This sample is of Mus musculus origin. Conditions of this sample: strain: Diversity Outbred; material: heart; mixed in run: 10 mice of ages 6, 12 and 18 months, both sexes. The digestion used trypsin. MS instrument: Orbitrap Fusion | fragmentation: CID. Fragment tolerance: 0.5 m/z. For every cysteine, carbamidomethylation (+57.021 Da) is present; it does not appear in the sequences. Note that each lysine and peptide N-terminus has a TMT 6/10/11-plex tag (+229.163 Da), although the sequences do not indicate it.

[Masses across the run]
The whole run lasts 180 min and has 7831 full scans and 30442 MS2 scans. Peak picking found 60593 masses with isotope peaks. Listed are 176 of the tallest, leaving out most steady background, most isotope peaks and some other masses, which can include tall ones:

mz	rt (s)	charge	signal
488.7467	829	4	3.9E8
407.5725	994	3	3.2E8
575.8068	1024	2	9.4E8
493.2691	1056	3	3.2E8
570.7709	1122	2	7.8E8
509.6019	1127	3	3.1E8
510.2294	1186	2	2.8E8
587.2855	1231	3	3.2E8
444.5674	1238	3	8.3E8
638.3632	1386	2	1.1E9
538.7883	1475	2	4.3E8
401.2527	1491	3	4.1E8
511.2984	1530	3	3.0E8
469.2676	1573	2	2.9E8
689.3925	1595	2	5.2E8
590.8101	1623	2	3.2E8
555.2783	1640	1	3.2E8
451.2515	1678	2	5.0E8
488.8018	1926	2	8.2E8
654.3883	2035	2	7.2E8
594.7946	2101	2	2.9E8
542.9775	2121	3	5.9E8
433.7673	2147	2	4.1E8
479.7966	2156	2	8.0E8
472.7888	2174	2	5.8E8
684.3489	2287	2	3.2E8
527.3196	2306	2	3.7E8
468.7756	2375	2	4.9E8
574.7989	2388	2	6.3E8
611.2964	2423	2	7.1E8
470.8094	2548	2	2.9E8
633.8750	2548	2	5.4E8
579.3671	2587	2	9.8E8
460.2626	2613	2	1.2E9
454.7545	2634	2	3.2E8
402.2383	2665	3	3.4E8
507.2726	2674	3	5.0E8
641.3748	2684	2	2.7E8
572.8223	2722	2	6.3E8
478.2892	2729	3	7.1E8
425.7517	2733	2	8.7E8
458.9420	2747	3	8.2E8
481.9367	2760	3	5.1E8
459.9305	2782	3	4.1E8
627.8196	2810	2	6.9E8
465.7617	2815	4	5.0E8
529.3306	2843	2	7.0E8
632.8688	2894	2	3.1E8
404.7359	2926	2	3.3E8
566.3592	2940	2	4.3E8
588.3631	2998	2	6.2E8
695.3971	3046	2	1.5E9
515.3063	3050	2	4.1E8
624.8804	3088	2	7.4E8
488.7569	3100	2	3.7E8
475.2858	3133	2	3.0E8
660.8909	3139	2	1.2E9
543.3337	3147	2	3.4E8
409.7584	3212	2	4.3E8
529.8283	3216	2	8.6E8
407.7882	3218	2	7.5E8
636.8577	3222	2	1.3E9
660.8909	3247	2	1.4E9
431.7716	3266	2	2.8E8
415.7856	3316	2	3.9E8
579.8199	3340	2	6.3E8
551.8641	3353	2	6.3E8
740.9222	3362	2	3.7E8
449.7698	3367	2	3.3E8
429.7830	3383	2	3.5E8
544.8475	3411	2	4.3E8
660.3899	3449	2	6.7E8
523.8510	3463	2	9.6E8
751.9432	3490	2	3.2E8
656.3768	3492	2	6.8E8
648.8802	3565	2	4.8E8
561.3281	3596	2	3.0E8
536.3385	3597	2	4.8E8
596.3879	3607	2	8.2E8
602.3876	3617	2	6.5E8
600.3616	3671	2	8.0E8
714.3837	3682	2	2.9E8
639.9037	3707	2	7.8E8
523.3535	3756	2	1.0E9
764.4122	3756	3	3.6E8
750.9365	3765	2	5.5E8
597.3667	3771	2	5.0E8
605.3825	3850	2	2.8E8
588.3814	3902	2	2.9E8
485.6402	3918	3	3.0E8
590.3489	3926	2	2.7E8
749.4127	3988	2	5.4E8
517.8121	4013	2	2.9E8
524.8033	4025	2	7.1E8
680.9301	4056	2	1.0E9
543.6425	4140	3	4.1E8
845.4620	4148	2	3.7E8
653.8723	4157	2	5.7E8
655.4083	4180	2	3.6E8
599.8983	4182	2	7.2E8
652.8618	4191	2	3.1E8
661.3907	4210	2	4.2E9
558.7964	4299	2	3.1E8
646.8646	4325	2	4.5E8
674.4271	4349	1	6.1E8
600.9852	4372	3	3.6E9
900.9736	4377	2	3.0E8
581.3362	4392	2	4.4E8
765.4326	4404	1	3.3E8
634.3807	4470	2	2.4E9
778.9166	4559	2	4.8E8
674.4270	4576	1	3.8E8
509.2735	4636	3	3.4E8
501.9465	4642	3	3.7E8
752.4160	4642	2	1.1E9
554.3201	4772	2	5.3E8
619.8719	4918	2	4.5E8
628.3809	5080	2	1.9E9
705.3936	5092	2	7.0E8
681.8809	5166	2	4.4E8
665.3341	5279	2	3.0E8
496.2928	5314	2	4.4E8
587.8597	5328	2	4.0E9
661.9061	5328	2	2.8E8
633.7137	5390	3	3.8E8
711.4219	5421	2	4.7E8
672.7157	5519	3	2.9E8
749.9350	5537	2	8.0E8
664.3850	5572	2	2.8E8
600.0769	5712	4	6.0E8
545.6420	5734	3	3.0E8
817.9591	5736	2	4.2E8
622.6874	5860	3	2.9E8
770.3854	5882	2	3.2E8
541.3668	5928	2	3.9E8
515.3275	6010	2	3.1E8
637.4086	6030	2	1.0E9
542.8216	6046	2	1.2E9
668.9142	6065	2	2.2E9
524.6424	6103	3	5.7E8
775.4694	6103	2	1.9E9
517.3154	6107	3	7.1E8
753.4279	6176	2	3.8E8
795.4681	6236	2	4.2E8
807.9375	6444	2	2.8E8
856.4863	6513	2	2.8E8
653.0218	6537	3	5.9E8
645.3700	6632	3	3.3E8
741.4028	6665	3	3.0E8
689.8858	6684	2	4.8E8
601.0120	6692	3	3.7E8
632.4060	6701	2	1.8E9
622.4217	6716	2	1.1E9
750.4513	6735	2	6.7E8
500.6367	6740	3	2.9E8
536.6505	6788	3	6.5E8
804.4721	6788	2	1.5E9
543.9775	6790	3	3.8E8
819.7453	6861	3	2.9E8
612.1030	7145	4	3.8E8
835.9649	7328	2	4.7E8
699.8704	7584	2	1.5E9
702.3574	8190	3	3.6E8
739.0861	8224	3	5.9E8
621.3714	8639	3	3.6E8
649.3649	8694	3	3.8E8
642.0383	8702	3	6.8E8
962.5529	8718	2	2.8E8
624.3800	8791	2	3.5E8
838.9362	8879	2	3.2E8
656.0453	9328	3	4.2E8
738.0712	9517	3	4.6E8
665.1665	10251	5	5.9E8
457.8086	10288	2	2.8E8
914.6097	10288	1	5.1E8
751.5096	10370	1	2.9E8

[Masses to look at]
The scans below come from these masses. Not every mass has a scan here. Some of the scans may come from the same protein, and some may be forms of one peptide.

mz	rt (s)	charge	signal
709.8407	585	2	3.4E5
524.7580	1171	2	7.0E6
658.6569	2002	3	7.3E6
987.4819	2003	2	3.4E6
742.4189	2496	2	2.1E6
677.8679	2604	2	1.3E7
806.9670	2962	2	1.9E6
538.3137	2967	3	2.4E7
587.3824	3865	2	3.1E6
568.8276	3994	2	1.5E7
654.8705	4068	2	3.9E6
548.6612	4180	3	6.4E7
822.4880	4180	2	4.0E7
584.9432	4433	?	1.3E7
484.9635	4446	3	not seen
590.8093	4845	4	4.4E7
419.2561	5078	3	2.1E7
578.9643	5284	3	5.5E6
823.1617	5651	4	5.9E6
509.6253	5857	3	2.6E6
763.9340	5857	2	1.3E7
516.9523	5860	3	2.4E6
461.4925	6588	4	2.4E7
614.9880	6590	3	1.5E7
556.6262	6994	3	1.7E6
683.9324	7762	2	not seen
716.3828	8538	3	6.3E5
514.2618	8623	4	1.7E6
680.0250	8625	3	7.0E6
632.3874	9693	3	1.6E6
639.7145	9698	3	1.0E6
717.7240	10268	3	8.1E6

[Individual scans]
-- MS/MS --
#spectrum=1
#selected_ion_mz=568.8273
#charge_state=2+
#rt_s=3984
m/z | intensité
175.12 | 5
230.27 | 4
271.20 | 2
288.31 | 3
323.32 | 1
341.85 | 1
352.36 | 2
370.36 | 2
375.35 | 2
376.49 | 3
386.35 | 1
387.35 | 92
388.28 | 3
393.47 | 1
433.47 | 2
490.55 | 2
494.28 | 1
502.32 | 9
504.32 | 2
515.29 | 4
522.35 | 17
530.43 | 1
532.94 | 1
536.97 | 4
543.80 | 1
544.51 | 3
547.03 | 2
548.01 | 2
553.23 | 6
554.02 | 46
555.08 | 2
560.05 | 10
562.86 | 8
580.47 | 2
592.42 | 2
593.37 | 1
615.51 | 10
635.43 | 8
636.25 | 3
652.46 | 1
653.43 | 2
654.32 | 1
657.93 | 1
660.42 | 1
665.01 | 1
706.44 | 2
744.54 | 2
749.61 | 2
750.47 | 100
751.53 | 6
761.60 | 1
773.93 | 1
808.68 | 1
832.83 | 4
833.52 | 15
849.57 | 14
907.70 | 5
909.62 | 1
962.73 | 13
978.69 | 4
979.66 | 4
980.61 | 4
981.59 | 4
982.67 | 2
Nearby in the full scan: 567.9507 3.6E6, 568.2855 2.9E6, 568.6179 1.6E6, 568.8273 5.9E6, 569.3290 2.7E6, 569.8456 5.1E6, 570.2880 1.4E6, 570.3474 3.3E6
Candidate peptides:
#1 YEIN[Deamidated]VLR - confident, 99%
Assigned peaks:
- b4, 750.47
- y3, 387.35
- b2, 522.35
- b5, 849.57
- b6, 962.73
- precursor-18^2, 560.05
- y5, 615.51
- y4, 502.32
- b3, 635.43
- b4+i, 751.53
- y1, 175.12
- y2, 288.31
- y3+i, 388.28
- b3+i, 636.25
- y6, 744.54
- y2-17, 271.20

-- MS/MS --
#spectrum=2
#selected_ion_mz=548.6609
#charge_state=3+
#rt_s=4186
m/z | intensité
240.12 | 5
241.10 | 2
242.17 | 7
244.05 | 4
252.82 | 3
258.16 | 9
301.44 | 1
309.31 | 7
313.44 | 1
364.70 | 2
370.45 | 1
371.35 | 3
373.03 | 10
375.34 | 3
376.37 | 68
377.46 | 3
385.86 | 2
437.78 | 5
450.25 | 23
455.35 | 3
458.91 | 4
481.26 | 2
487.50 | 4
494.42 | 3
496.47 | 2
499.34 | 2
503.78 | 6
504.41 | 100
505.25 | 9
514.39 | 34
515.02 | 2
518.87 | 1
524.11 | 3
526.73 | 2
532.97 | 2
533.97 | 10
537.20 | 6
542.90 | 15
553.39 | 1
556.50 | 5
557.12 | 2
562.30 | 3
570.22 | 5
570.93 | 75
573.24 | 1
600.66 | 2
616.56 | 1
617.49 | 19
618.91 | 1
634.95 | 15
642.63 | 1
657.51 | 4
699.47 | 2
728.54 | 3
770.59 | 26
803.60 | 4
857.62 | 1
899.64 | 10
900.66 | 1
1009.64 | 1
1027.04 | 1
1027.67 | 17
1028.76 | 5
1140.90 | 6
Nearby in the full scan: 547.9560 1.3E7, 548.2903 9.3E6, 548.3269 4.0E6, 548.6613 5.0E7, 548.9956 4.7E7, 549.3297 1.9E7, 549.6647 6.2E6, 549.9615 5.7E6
Candidate peptides:
#1 PQTTLEQLQK - confident, 99%
Assigned peaks:
- y2, 504.41
- b8^2, 570.93
- y1, 376.37
- b7^2, 514.39
- b5, 770.59
- b6^2, 450.25
- y3, 617.49
- b7, 1027.67
- b9^2, 634.95
- precursor-18^3, 542.90
- b6, 899.64
- y2+i, 505.25
- y3^2, 309.31
- b8, 1140.90
- b3, 556.50
- y5^2, 437.78
- b7+i, 1028.76
- b4, 657.51
- y2-17, 487.50
- y1+i, 377.46
- b2, 455.35
- y6^2, 494.42
- y2^2, 252.82
- y4-17, 728.54
- b5^2, 385.86
- b6+i, 900.66

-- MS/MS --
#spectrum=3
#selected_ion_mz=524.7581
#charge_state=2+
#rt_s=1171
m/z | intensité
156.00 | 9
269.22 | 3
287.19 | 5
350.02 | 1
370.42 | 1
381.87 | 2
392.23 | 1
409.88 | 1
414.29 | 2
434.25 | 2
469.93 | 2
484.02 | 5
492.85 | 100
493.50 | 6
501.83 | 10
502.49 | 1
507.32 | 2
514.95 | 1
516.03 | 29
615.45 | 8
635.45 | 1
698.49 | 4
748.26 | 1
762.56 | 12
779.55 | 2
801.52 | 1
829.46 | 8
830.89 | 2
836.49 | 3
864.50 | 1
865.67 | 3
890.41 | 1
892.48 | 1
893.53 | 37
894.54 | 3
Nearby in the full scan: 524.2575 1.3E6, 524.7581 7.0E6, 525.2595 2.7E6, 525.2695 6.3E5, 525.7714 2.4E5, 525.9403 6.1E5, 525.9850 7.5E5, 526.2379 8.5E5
Candidate peptides:
#1 ALSNM[Oxidation]MH - confident, 99%
Assigned peaks:
- b6, 893.53
- precursor-18^2, 516.03
- b5, 762.56
- y1, 156.00
- b4, 615.45
- y2, 287.19
- y2-18, 269.22
- b6+i, 894.54
- y3, 434.25

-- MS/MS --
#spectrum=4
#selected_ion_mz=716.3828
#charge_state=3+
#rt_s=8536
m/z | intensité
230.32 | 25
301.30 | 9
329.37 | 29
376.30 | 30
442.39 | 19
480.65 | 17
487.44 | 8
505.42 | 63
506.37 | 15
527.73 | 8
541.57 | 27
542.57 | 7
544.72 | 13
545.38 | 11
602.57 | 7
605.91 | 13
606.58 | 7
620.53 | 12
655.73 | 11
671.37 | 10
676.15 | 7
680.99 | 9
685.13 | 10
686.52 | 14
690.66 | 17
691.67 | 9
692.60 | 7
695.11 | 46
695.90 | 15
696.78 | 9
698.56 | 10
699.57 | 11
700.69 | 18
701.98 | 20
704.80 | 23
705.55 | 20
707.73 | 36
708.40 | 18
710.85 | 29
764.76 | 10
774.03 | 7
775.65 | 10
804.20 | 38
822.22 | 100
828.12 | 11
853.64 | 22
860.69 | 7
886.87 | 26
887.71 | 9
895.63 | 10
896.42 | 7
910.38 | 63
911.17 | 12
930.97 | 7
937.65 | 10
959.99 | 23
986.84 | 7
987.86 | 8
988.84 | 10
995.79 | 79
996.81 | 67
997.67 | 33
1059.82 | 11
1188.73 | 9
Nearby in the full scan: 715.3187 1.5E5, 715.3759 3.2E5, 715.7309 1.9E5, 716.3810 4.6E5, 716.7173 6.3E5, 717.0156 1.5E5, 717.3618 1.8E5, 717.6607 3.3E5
Candidate peptides: unknown

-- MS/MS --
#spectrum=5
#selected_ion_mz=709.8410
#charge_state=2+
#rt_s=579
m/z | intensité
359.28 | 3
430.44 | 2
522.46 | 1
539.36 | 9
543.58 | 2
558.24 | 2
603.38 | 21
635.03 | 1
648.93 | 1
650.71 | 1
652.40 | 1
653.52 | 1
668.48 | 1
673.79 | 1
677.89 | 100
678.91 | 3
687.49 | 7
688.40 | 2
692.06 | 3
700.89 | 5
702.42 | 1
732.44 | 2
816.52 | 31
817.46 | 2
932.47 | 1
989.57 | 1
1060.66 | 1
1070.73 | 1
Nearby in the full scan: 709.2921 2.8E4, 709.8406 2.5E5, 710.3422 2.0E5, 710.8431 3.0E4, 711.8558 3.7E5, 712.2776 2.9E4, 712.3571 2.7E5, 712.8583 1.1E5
Candidate peptides:
#1 EAGAEEPPSM[Oxidation]R - confident, 99%
Assigned peaks:
- b6, 816.52
- y5, 603.38
- b5, 687.49
- precursor-18^2, 700.89
- b1, 359.28
- y6, 732.44
- b5+i, 688.40
- b6+i, 817.46

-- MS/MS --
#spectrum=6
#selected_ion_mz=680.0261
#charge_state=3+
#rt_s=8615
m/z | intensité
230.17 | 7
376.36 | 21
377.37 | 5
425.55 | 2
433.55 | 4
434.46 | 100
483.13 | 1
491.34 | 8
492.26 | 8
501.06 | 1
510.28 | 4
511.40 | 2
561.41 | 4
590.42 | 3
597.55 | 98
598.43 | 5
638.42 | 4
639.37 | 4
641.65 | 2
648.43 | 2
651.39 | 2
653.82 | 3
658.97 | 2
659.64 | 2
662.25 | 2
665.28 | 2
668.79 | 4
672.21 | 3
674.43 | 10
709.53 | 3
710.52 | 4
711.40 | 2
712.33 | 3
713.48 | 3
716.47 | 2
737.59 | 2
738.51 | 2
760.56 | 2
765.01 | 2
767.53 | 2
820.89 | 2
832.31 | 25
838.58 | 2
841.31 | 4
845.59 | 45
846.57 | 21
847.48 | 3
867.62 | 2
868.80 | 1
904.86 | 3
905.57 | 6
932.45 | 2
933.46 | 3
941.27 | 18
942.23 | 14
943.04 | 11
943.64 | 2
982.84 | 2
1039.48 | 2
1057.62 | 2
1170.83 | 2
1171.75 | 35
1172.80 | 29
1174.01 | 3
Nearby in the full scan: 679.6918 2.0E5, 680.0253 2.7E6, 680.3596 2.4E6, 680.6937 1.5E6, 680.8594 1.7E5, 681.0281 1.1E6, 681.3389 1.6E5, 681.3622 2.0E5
Candidate peptides:
#1 GFGFVTFADPASVDK plus a sodium ion in place of a proton (+21.982 Da), site not determined - fairly confident, 90%
Assigned peaks:
- b2 or y6^2, 434.46
- b9, 1171.75
- b9+i, 1172.80
- b14^2, 832.31
- y1, 376.36
- precursor-18^3, 674.43
- b3, 491.34
- y1+i, 377.37
- b4, 638.42
- a5, 709.53
- y10^2, 651.39

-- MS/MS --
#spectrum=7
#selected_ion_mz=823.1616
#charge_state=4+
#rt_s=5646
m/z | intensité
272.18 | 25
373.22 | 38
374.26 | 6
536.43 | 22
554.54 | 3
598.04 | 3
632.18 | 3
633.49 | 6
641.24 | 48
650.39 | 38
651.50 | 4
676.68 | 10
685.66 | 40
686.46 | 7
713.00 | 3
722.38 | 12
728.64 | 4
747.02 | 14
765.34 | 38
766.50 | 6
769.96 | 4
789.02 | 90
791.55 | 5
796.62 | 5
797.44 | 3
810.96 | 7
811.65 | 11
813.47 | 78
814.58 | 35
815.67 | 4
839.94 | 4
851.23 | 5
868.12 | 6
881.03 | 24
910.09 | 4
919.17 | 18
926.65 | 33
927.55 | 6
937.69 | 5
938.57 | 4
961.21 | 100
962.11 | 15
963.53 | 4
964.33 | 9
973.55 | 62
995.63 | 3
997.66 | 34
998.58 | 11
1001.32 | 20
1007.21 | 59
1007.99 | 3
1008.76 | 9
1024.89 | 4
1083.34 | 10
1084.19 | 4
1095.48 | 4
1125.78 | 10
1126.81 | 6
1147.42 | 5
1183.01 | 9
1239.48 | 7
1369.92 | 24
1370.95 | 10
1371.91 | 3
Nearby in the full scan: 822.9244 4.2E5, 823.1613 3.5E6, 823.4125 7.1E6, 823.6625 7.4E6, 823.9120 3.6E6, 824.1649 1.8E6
Candidate peptides:
#1 PQRPGFSHENIQGGGEPFQALYNYTPR - confident, 99%
Assigned peaks:
- b16^2, 961.21
- b20^3, 789.02
- y6, 813.47
- b24^3, 973.55
- b25^3, 1007.21
- b16^3, 641.24
- y11^2, 685.66
- y5, 650.39
- b19^3 or b5, 765.34
- y3, 373.22
- y6+i, 814.58
- y8, 997.66
- y7, 926.65
- y2, 272.18
- y11, 1369.92
- b22^3, 881.03
- y4, 536.43
- b23^3, 919.17
- b11^2, 747.02
- b18^3, 722.38
- y8+i, 998.58
- b18^2, 1083.34
- y9, 1125.78
- y11+i, 1370.95
- b20^2, 1183.01
- b12^2, 810.96
- b21^2, 1239.48
- b14^2, 868.12
- y3+i, 374.26
- y9+i, 1126.81
- y7+i, 927.55
- b19^2, 1147.42
- y5+i, 651.50

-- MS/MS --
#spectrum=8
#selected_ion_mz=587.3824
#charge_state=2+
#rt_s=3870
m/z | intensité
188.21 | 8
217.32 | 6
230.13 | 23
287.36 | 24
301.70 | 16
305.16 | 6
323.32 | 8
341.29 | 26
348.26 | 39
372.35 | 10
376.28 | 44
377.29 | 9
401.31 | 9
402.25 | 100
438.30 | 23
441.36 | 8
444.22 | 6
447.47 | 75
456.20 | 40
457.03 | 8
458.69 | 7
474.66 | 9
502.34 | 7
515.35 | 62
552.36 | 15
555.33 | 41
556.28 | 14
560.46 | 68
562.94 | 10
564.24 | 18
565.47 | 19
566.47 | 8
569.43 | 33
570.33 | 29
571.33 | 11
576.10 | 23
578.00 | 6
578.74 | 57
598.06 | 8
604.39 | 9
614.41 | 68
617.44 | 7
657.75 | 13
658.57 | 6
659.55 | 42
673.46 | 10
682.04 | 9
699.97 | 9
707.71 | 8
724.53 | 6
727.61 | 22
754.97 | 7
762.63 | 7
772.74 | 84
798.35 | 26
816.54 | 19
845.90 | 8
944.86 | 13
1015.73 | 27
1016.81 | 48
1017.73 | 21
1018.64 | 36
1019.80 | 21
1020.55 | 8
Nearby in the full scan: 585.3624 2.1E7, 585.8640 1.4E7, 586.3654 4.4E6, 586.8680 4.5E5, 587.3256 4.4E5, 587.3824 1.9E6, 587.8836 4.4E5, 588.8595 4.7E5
Candidate peptides:
#1 GDIVIAK - tentative, 50%
#2 GDIVLAK - tentative, 50%
I/L variants: identical fragment masses.
Assigned peaks under the best match:
- b2, 402.25
- y5, 772.74
- y2, 447.47
- y3, 560.46
- b4, 614.41
- b3, 515.35
- precursor-18^2, 578.74
- y1, 376.28
- y4, 659.55
- b1, 287.36
- b5, 727.61
- y1+i, 377.29
- y6^2, 444.22

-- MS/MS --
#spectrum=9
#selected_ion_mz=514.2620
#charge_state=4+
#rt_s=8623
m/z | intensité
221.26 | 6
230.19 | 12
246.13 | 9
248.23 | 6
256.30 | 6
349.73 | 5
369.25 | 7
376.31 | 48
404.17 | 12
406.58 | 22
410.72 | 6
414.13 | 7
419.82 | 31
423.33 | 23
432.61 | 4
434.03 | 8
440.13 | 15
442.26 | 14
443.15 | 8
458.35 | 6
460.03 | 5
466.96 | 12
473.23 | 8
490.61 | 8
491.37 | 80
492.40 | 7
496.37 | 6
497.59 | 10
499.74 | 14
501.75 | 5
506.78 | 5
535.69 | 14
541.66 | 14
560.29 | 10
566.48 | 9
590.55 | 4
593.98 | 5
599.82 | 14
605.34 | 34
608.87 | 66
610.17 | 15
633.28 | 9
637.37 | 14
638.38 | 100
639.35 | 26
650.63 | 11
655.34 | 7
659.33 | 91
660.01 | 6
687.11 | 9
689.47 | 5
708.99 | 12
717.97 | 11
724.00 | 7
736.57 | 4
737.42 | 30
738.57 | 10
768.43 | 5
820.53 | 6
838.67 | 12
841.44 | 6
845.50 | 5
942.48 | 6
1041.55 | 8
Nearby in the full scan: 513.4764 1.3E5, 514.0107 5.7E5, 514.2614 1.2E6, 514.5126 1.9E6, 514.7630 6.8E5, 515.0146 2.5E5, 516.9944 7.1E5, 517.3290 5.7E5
Against scan 6, this peptide measures about 15.96 Da heavier. The peaks in common include that scan's b4 and y1. Shifted by that mass, divided by the ion's charge: scan 6's y10^2 to 659.33.
Candidate peptides:
#1 GFGFVTFADPASVDK, carrying a calcium ion in place of two protons (+37.947 Da) at an undetermined site - fairly confident, 90%
Assigned peaks:
- b4, 638.38
- y10^2, 659.33
- y2 or b3, 491.37
- y9^2, 608.87
- y1, 376.31
- b9^2, 605.34
- b6^2, 419.82
- b5, 737.42
- b4+i, 639.35
- y6^2, 423.33
- y9-18^2, 599.82
- y8^2, 535.69
- y7^2, 499.74
- y11^2, 708.99
- b5+i, 738.57
- y2^2 or b3^2, 246.13
- b12-18^2, 724.00
- b6-18, 820.53
- y6, 845.50
- b11^2, 689.47
- y3, 590.55

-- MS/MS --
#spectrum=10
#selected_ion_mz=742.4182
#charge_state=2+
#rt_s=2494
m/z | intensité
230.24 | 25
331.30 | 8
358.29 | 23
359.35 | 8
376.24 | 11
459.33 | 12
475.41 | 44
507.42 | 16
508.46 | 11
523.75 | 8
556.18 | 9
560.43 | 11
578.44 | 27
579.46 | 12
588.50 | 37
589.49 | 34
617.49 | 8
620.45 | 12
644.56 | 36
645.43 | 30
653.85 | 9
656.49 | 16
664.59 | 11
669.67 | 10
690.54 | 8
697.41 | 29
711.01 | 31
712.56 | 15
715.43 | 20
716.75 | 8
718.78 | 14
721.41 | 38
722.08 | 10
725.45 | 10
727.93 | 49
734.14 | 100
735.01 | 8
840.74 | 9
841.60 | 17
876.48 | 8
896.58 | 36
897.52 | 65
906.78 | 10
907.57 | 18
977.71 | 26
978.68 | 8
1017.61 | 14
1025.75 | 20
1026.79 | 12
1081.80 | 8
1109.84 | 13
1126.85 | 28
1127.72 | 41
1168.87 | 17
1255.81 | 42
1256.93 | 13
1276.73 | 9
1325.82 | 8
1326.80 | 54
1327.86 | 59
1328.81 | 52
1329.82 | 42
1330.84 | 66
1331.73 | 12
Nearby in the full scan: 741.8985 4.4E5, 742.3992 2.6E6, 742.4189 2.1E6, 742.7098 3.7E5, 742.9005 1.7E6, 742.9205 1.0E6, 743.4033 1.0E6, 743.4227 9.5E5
Candidate peptides:
#1 QTGQVYAMK - confident, 98%
Assigned peaks:
- b4, 644.56
- y8, 1126.85
- y3, 578.44
- b7, 977.71
- b1, 358.29
- y7, 1025.75
- y2, 507.42
- y8-17, 1109.84
- b2, 459.33
- y3+i, 579.46
- y7+i, 1026.79
- y1, 376.24
- y3-18, 560.43
- b6, 906.78
- b5-18, 725.45
- y5, 840.74
- b7+i, 978.68

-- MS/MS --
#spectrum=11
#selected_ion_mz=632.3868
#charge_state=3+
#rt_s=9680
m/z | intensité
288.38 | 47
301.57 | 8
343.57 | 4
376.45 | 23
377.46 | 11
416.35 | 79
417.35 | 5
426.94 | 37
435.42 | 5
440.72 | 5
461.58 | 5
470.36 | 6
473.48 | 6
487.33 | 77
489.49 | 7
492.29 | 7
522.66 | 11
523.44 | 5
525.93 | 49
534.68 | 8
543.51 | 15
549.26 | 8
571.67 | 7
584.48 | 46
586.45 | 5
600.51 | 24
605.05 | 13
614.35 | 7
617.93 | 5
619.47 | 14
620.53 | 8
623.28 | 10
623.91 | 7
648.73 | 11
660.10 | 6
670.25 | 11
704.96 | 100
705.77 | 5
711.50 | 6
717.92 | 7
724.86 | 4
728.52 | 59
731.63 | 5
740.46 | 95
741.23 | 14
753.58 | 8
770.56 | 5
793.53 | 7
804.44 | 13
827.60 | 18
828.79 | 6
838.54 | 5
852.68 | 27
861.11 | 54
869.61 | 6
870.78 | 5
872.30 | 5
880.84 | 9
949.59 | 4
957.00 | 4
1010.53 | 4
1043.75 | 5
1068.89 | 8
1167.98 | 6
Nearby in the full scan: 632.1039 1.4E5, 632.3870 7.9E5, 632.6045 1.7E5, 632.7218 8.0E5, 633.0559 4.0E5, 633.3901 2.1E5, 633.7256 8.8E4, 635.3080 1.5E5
Candidate peptides:
#1 ITVPLVSEVQIAQLR - confident, 99%
Assigned peaks:
- b11^2, 704.96
- b12^2, 740.46
- y3, 416.35
- y4, 487.33
- y6, 728.52
- b14^2, 861.11
- b8-18^2, 525.93
- y2, 288.38
- b9^2, 584.48
- b6^2, 426.94
- b6, 852.68
- y5, 600.51
- y7, 827.60
- b3, 543.51
- y11-18^2, 619.47
- b13^2, 804.44
- b10^2, 648.73
- y9^2, 522.66
- b5, 753.58
- y6-17, 711.50
- y7+i, 828.79
- b12-18^2, 731.63
- y3+i, 417.35
- y9, 1043.75

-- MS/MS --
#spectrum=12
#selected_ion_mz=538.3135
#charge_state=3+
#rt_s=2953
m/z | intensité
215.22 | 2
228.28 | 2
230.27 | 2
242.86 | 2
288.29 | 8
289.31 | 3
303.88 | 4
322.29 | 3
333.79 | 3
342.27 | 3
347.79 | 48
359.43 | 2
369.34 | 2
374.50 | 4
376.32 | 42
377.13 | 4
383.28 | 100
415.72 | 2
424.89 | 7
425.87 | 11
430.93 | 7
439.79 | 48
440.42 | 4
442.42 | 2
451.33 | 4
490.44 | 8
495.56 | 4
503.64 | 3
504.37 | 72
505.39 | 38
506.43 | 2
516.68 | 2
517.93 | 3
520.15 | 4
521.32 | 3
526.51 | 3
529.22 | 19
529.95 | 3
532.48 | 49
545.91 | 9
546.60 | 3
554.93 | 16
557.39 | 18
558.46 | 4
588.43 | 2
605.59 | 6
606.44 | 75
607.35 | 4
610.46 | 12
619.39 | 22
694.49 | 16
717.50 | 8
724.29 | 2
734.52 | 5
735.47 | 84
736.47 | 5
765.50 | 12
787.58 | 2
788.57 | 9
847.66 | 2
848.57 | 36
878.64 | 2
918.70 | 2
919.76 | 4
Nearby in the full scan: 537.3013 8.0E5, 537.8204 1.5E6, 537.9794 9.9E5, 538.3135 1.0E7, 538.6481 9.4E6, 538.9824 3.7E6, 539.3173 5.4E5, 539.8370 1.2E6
Candidate peptides:
#1 VIDHAIETEK - confident, 99%
Assigned peaks:
- b5^2, 383.28
- y4, 735.47
- y3, 606.44
- b7^2, 504.37
- precursor-18^3, 532.48
- b4^2, 347.79
- b6^2, 439.79
- y1, 376.32
- y2, 505.39
- y5, 848.57
- b9^2, 619.39
- y7^2, 529.22
- b3, 557.39
- b4, 694.49
- b8^2, 554.93
- b5, 765.50
- b9-18^2, 610.46
- b8-18^2, 545.91
- y4-18, 717.50
- y5^2, 424.89
- y4+i, 736.47
- y1+i, 377.13
- b3+i, 558.46
- y3+i, 607.35
- y3^2, 303.88
- y2+i, 506.43
- b6, 878.64
- b2, 442.42

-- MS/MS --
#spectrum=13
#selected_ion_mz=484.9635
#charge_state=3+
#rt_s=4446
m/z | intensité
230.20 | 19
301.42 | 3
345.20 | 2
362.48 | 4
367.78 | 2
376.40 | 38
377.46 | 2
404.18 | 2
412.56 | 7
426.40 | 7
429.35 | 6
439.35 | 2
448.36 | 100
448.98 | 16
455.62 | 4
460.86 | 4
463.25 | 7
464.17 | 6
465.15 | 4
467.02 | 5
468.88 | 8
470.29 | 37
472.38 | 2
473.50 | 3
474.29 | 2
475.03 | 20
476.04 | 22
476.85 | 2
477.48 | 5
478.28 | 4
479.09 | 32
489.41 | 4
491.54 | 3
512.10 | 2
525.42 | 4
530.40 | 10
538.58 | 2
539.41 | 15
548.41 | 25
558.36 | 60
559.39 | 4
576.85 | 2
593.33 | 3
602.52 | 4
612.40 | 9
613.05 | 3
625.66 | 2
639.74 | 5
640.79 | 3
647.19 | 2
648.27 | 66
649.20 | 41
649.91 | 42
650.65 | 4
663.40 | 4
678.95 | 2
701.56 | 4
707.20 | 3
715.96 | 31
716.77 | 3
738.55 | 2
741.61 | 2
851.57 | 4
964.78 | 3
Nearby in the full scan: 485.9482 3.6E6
Candidate peptides: no peptide assigned

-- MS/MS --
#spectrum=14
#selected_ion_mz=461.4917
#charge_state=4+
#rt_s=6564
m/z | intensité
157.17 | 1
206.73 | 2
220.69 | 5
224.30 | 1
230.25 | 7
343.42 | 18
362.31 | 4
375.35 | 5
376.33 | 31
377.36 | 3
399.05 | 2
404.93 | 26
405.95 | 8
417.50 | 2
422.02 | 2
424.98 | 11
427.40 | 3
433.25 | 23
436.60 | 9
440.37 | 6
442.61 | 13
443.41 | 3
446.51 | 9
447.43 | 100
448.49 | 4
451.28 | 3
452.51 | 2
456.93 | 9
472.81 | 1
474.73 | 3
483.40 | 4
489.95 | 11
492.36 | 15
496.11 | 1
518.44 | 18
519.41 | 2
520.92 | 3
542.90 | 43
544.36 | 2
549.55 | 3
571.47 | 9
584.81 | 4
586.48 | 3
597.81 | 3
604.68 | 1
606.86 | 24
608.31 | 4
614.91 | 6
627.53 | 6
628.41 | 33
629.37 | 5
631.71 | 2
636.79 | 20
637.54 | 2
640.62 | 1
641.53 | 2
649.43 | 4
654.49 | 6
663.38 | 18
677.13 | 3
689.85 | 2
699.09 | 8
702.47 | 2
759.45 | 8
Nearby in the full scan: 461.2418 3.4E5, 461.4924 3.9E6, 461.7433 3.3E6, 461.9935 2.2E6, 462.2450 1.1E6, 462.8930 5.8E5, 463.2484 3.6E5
Candidate peptides:
#1 LPMGMTAENLAAK with a calcium ion in place of two protons (+37.947 Da) (unlocalised) - fairly confident, 90%
Assigned peaks:
- y2, 447.43
- y8^2, 542.90
- b4, 628.41
- y1, 376.33
- b9^2, 606.86
- y10^2, 636.79
- b1, 343.42
- b10^2, 663.38
- y3, 518.44
- y7^2, 492.36
- b3, 571.47
- y6^2, 456.93
- b5, 759.45
- b2, 440.37
- b4+i, 629.37
- y2+i, 448.49
- y1+i, 377.36
- y3+i, 519.41

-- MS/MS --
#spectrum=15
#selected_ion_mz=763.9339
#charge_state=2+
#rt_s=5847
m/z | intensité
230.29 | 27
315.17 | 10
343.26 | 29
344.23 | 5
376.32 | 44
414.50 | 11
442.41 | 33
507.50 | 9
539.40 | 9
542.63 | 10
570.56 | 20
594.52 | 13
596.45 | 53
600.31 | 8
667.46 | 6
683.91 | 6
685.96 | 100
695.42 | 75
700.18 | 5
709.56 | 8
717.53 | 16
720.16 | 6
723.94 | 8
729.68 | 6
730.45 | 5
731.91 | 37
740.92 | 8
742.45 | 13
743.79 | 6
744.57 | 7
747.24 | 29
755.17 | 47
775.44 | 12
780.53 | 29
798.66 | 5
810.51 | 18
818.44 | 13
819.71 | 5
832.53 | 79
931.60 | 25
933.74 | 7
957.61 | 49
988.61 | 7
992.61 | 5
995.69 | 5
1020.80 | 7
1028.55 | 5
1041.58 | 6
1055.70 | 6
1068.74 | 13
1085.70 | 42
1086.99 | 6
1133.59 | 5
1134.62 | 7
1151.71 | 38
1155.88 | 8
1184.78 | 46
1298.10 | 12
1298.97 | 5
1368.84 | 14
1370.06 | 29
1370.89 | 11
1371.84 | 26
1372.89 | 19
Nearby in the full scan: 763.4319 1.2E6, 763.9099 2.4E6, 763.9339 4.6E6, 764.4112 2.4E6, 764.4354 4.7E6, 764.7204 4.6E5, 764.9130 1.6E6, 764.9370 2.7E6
Candidate peptides:
#1 LVQFDTSMK - confident, 99%
Assigned peaks:
- b5, 832.53
- y4, 695.42
- y6, 957.61
- precursor-18^2, 755.17
- y8, 1184.78
- y1, 376.32
- y7, 1085.70
- b8, 1151.71
- b2, 442.41
- b1, 343.26
- b3, 570.56
- y5, 810.51
- b4, 717.53
- y3, 594.52
- a2, 414.50
- y2, 507.50
- b8-17, 1134.62
- b7, 1020.80
- b6, 933.74
- b8-18, 1133.59
- a7, 992.61

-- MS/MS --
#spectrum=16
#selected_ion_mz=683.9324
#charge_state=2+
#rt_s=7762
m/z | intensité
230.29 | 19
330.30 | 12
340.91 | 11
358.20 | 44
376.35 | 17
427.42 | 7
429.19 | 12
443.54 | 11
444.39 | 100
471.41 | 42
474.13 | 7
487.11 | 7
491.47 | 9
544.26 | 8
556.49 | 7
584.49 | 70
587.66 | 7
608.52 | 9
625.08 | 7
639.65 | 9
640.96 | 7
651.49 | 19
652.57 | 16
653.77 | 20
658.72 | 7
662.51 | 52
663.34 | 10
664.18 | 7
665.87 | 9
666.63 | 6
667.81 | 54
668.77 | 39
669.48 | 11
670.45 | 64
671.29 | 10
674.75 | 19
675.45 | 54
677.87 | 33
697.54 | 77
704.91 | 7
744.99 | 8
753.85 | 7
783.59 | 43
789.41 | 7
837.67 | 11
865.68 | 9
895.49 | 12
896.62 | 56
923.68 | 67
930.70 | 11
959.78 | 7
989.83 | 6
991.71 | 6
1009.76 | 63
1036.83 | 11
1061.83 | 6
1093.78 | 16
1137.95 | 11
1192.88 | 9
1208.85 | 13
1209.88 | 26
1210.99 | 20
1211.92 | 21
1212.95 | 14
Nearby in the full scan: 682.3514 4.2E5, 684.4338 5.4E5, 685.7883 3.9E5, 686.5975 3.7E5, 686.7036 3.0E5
Candidate peptides:
#1 QLLLPELGVR - confident, 99%
Assigned peaks:
- y4, 444.39
- b4, 697.54
- b3, 584.49
- b6, 923.68
- y6, 670.45
- y9, 1009.76
- y8, 896.62
- b1, 358.20
- y7, 783.59
- b2, 471.41
- b8, 1093.78
- a1, 330.30
- a2, 443.54
- a4, 669.48
- b7, 1036.83
- y6+i, 671.29
- b9, 1192.88
- y4-17, 427.42
- y9-18, 991.71

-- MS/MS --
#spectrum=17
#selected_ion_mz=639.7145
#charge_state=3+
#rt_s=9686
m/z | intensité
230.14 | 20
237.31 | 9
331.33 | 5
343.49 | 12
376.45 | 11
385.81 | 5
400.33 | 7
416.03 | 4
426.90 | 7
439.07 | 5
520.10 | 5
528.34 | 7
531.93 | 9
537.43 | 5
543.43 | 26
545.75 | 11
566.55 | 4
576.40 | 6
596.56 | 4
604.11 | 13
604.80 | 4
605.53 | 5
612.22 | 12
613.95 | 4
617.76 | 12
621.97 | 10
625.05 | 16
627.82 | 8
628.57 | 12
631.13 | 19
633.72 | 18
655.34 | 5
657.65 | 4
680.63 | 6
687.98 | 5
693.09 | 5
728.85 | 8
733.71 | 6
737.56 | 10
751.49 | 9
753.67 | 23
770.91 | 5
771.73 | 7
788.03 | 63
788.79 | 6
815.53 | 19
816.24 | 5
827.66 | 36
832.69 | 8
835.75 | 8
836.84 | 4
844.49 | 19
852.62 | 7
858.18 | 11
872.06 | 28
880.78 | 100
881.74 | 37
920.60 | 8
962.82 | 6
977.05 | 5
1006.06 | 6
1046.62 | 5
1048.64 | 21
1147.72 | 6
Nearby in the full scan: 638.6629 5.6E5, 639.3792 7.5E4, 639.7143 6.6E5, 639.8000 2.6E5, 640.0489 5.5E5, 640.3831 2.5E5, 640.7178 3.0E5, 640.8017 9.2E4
Compared with scan 11, this peptide measures about 21.98 Da heavier. Recurring here: that scan's b3, b5, b6 and y7. Shifted by that mass, divided by the ion's charge: scan 11's b12^2 to 751.49, b13^2 to 815.53, b14^2 to 872.06.
Candidate peptides:
#1 ITVPLVSEVQIAQLR and a sodium ion in place of a proton (+21.982 Da), position not fixed by the fragments - fairly confident, 90%
Assigned peaks:
- y14^2, 788.03
- y7, 827.66
- b14^2, 872.06
- b3, 543.43
- b5, 753.67
- y9-17, 1048.64
- b13^2, 815.53
- b1, 343.49
- b8^2, 545.75
- y13^2, 737.56
- b12^2, 751.49
- b6, 852.62
- y12^2, 687.98

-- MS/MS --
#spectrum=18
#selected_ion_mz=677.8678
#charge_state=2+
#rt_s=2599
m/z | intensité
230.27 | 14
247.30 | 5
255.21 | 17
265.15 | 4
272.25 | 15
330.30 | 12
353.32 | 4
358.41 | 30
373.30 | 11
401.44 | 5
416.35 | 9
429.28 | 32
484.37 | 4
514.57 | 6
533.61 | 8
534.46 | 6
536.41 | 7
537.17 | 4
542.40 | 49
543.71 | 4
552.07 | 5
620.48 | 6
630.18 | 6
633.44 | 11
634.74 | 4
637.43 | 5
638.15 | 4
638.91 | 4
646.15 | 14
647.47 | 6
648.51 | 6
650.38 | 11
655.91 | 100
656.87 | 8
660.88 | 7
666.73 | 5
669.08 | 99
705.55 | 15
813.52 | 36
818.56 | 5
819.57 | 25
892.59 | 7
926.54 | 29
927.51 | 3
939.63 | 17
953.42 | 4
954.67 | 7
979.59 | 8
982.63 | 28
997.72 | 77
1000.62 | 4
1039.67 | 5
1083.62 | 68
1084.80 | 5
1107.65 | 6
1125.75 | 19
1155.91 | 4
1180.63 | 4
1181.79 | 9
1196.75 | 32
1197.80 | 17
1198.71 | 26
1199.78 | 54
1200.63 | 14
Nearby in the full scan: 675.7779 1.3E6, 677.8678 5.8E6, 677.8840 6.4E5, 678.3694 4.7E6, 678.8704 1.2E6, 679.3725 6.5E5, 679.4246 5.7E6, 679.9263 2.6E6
Compared with scan 7, this peptide measures about 1934.90 Da lighter. The peaks in common include that scan's y2, y3, y4, y5, y6, y7 and y8.
Candidate peptides:
#1 QALYNYTPR - confident, 99%
Assigned peaks:
- precursor-18^2, 669.08
- y8, 997.72
- b7, 1083.62
- b3, 542.40
- y6, 813.52
- b2, 429.28
- b1, 358.41
- y7, 926.54
- b6, 982.63
- b5, 819.57
- y2-17, 255.21
- b4, 705.55
- y2, 272.25
- a1, 330.30
- y5, 650.38
- y3, 373.30
- y5-17, 633.44
- y8-18, 979.59
- a6, 954.67
- y4, 536.41
- a3, 514.57
- b7+i, 1084.80
- a2, 401.44
- b8, 1180.63
- y7+i, 927.51

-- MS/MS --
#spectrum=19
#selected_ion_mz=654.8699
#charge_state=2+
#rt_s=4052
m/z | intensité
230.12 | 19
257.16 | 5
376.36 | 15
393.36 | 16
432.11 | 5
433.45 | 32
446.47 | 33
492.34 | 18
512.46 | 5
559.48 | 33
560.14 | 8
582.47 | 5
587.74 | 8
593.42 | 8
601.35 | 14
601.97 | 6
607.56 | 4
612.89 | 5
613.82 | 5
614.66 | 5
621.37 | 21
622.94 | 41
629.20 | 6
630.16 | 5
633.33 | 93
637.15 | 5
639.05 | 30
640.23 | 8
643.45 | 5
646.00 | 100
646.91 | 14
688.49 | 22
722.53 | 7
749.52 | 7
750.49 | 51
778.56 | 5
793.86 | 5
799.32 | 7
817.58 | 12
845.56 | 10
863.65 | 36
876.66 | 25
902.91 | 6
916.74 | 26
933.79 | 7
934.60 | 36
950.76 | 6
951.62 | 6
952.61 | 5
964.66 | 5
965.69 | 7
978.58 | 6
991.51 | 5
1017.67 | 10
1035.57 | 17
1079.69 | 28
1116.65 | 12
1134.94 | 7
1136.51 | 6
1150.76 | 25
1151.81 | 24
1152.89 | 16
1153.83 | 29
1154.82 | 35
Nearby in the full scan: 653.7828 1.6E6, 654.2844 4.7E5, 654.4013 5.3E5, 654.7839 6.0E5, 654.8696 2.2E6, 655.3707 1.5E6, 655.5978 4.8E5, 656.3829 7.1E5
Candidate peptides:
#1 YVEELATVR - confident, 99%
Assigned peaks:
- precursor-18^2, 646.00
- b4, 750.49
- b6, 934.60
- b5, 863.65
- y4, 446.47
- y5, 559.48
- y8, 916.74
- y6, 688.49
- b3, 621.37
- b2, 492.34
- b7, 1035.57
- b1, 393.36
- y7, 817.58
- b8-18, 1116.65
- b7-18, 1017.67
- b5-18, 845.56
- a3, 593.42
- a4, 722.53
- y2-17, 257.16

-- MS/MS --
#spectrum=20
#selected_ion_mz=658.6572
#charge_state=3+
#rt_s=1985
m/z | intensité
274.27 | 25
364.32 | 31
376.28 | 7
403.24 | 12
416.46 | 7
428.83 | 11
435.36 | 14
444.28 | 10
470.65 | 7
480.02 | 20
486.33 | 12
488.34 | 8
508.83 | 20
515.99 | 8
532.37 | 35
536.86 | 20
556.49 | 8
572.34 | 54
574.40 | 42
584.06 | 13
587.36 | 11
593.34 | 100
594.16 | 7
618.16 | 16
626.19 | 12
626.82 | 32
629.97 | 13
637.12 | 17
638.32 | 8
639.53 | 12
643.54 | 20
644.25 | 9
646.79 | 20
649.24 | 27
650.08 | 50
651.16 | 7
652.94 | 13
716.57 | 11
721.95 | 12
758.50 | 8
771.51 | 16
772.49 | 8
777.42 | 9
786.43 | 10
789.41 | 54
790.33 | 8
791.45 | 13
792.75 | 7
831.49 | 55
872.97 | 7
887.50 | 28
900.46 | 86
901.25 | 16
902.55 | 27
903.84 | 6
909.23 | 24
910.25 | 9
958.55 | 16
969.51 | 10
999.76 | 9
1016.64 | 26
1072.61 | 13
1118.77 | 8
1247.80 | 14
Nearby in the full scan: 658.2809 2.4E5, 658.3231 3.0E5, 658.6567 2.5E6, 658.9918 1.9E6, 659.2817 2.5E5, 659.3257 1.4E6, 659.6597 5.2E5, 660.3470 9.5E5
Candidate peptides:
#1 ENTPSEANLQEEEVR - confident, 99%
Assigned peaks:
- b9^2, 593.34
- b14^2, 900.46
- y6, 789.41
- b3, 574.40
- y4, 532.37
- b6, 887.50
- y7, 902.55
- y8, 1016.64
- y2, 274.27
- b8^2, 536.86
- y8^2, 508.83
- b7^2, 480.02
- y6-18, 771.51
- b7, 958.55
- b8, 1072.61
- y3, 403.24
- b11^2, 721.95
- b12^2, 786.43
- b12-18^2, 777.42
- y6+i, 790.33
- b5, 758.50
- b3-18, 556.49

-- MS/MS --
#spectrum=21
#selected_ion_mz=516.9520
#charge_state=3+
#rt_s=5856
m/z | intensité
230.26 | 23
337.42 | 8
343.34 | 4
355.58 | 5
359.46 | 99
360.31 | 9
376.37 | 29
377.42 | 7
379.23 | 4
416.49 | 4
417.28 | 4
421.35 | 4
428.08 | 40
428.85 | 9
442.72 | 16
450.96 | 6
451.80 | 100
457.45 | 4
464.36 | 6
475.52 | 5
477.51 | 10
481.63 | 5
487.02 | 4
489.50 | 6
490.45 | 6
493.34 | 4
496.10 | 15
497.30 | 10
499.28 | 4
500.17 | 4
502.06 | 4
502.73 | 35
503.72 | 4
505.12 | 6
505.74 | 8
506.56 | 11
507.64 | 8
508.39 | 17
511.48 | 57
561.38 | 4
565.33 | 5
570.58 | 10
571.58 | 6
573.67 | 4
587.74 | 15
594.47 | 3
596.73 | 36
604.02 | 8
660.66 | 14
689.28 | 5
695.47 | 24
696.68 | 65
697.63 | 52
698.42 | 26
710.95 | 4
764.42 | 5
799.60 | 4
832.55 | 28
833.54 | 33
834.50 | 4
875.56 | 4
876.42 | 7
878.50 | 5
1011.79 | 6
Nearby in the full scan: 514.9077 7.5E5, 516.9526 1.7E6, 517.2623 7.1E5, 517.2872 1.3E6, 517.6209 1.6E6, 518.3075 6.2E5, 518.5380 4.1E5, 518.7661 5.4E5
Against scan 15, this peptide measures about 21.98 Da heavier. Shared peaks include that scan's b1, b3, y1, y3 and y4. Shifted by that mass: that scan's y5 to 832.55.
Candidate peptides:
#1 LVQFDTSMK + a sodium ion in place of a proton (+21.982 Da) (site open) - fairly confident, 90%
Assigned peaks:
- b4^2, 359.46
- b5^2, 428.08
- y1, 376.37
- y5, 832.55
- y4, 695.47
- b8^2, 587.74
- b3, 570.58
- y8^2, 604.02
- y1+i, 377.42
- b1, 343.34
- y3, 594.47

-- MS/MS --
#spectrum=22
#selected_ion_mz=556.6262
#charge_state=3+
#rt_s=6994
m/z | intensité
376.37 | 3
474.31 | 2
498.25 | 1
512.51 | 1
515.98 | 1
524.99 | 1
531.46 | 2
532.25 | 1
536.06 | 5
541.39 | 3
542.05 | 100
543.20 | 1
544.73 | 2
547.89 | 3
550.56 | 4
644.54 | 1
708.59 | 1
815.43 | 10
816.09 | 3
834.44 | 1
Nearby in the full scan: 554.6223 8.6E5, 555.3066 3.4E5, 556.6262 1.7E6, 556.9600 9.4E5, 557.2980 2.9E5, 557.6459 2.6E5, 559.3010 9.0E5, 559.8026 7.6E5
Candidate peptides: none found

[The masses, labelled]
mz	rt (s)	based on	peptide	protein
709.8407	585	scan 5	EAGAEEPPSM[Oxidation]R	Myo18b
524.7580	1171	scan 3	ALSNM[Oxidation]MH	Tnnt2
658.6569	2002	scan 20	ENTPSEANLQEEEVR	Rbpms
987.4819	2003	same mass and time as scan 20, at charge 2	ENTPSEANLQEEEVR	Rbpms
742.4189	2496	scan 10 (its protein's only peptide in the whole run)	QTGQVYAMK	Dmpk (rests on one peptide)
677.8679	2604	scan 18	QALYNYTPR	Sorbs2
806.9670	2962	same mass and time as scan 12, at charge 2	VIDHAIETEK	Sptb
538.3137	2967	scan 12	VIDHAIETEK	Sptb
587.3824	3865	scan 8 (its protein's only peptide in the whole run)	GDIVIAK (I or L uncertain)	Immp1l (or a close relative) (rests on one peptide)
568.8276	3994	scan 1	YEIN[Deamidated]VLR	Tnnt2
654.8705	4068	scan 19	YVEELATVR	Myo18b
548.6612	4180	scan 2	PQTTLEQLQK	Acaa2
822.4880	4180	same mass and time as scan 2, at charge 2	PQTTLEQLQK	Acaa2
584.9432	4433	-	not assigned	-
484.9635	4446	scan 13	not assigned	-
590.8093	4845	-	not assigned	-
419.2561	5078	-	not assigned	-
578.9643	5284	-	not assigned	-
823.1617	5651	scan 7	PQRPGFSHENIQGGGEPFQALYNYTPR	Sorbs2
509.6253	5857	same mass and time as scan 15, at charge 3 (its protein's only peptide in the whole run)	LVQFDTSMK	Mtarc2 (rests on one peptide)
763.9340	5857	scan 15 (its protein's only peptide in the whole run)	LVQFDTSMK	Mtarc2 (rests on one peptide)
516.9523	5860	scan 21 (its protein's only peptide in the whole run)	LVQFDTSMK with a sodium ion in place of a proton (+21.982 Da); the site is not settled	Mtarc2 (rests on one peptide)
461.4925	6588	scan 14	LPMGMTAENLAAK plus a calcium ion in place of two protons (+37.947 Da), site not determined	Acaa2
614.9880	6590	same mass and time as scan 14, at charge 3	LPMGMTAENLAAK with a calcium ion in place of two protons (+37.947 Da) (unlocalised)	Acaa2
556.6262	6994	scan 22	not assigned	-
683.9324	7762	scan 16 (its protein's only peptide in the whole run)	QLLLPELGVR	Mocs3 (rests on one peptide)
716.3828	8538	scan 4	not assigned	-
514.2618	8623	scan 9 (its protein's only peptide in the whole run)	GFGFVTFADPASVDK plus a calcium ion in place of two protons (+37.947 Da), site not determined	Msi2 (rests on one peptide)
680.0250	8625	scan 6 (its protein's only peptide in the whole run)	GFGFVTFADPASVDK with a sodium ion in place of a proton (+21.982 Da) (unlocalised)	Msi2 (rests on one peptide)
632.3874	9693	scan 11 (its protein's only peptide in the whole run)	ITVPLVSEVQIAQLR	Esyt2 (rests on one peptide)
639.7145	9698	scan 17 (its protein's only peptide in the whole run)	ITVPLVSEVQIAQLR, carrying a sodium ion in place of a proton (+21.982 Da) at an undetermined site	Esyt2 (rests on one peptide)
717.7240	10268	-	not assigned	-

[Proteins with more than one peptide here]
- Scans 1 and 3: 2 peptides of Troponin T, cardiac muscle (Tnnt2, P50752). These scans cover residues 190-196 and 272-278 of its 301 residues.
- Scans 2 and 14: 2 peptides of 3-ketoacyl-CoA thiolase, mitochondrial (Acaa2, Q8BWT1). These scans cover residues 159-171 and 225-234 of its 397 residues.
- Scans 5 and 19: 2 peptides of Myosin XVIIIb (Myo18b, E9PV66). These scans cover residues 1106-1116 and 2095-2103 of its 2605 residues.
- Scans 7 and 18: 2 peptides of Sorbin and SH3 domain-containing protein 2 (Sorbs2, Q3UTJ2). These scans cover residues 1109-1135 of its 1180 residues.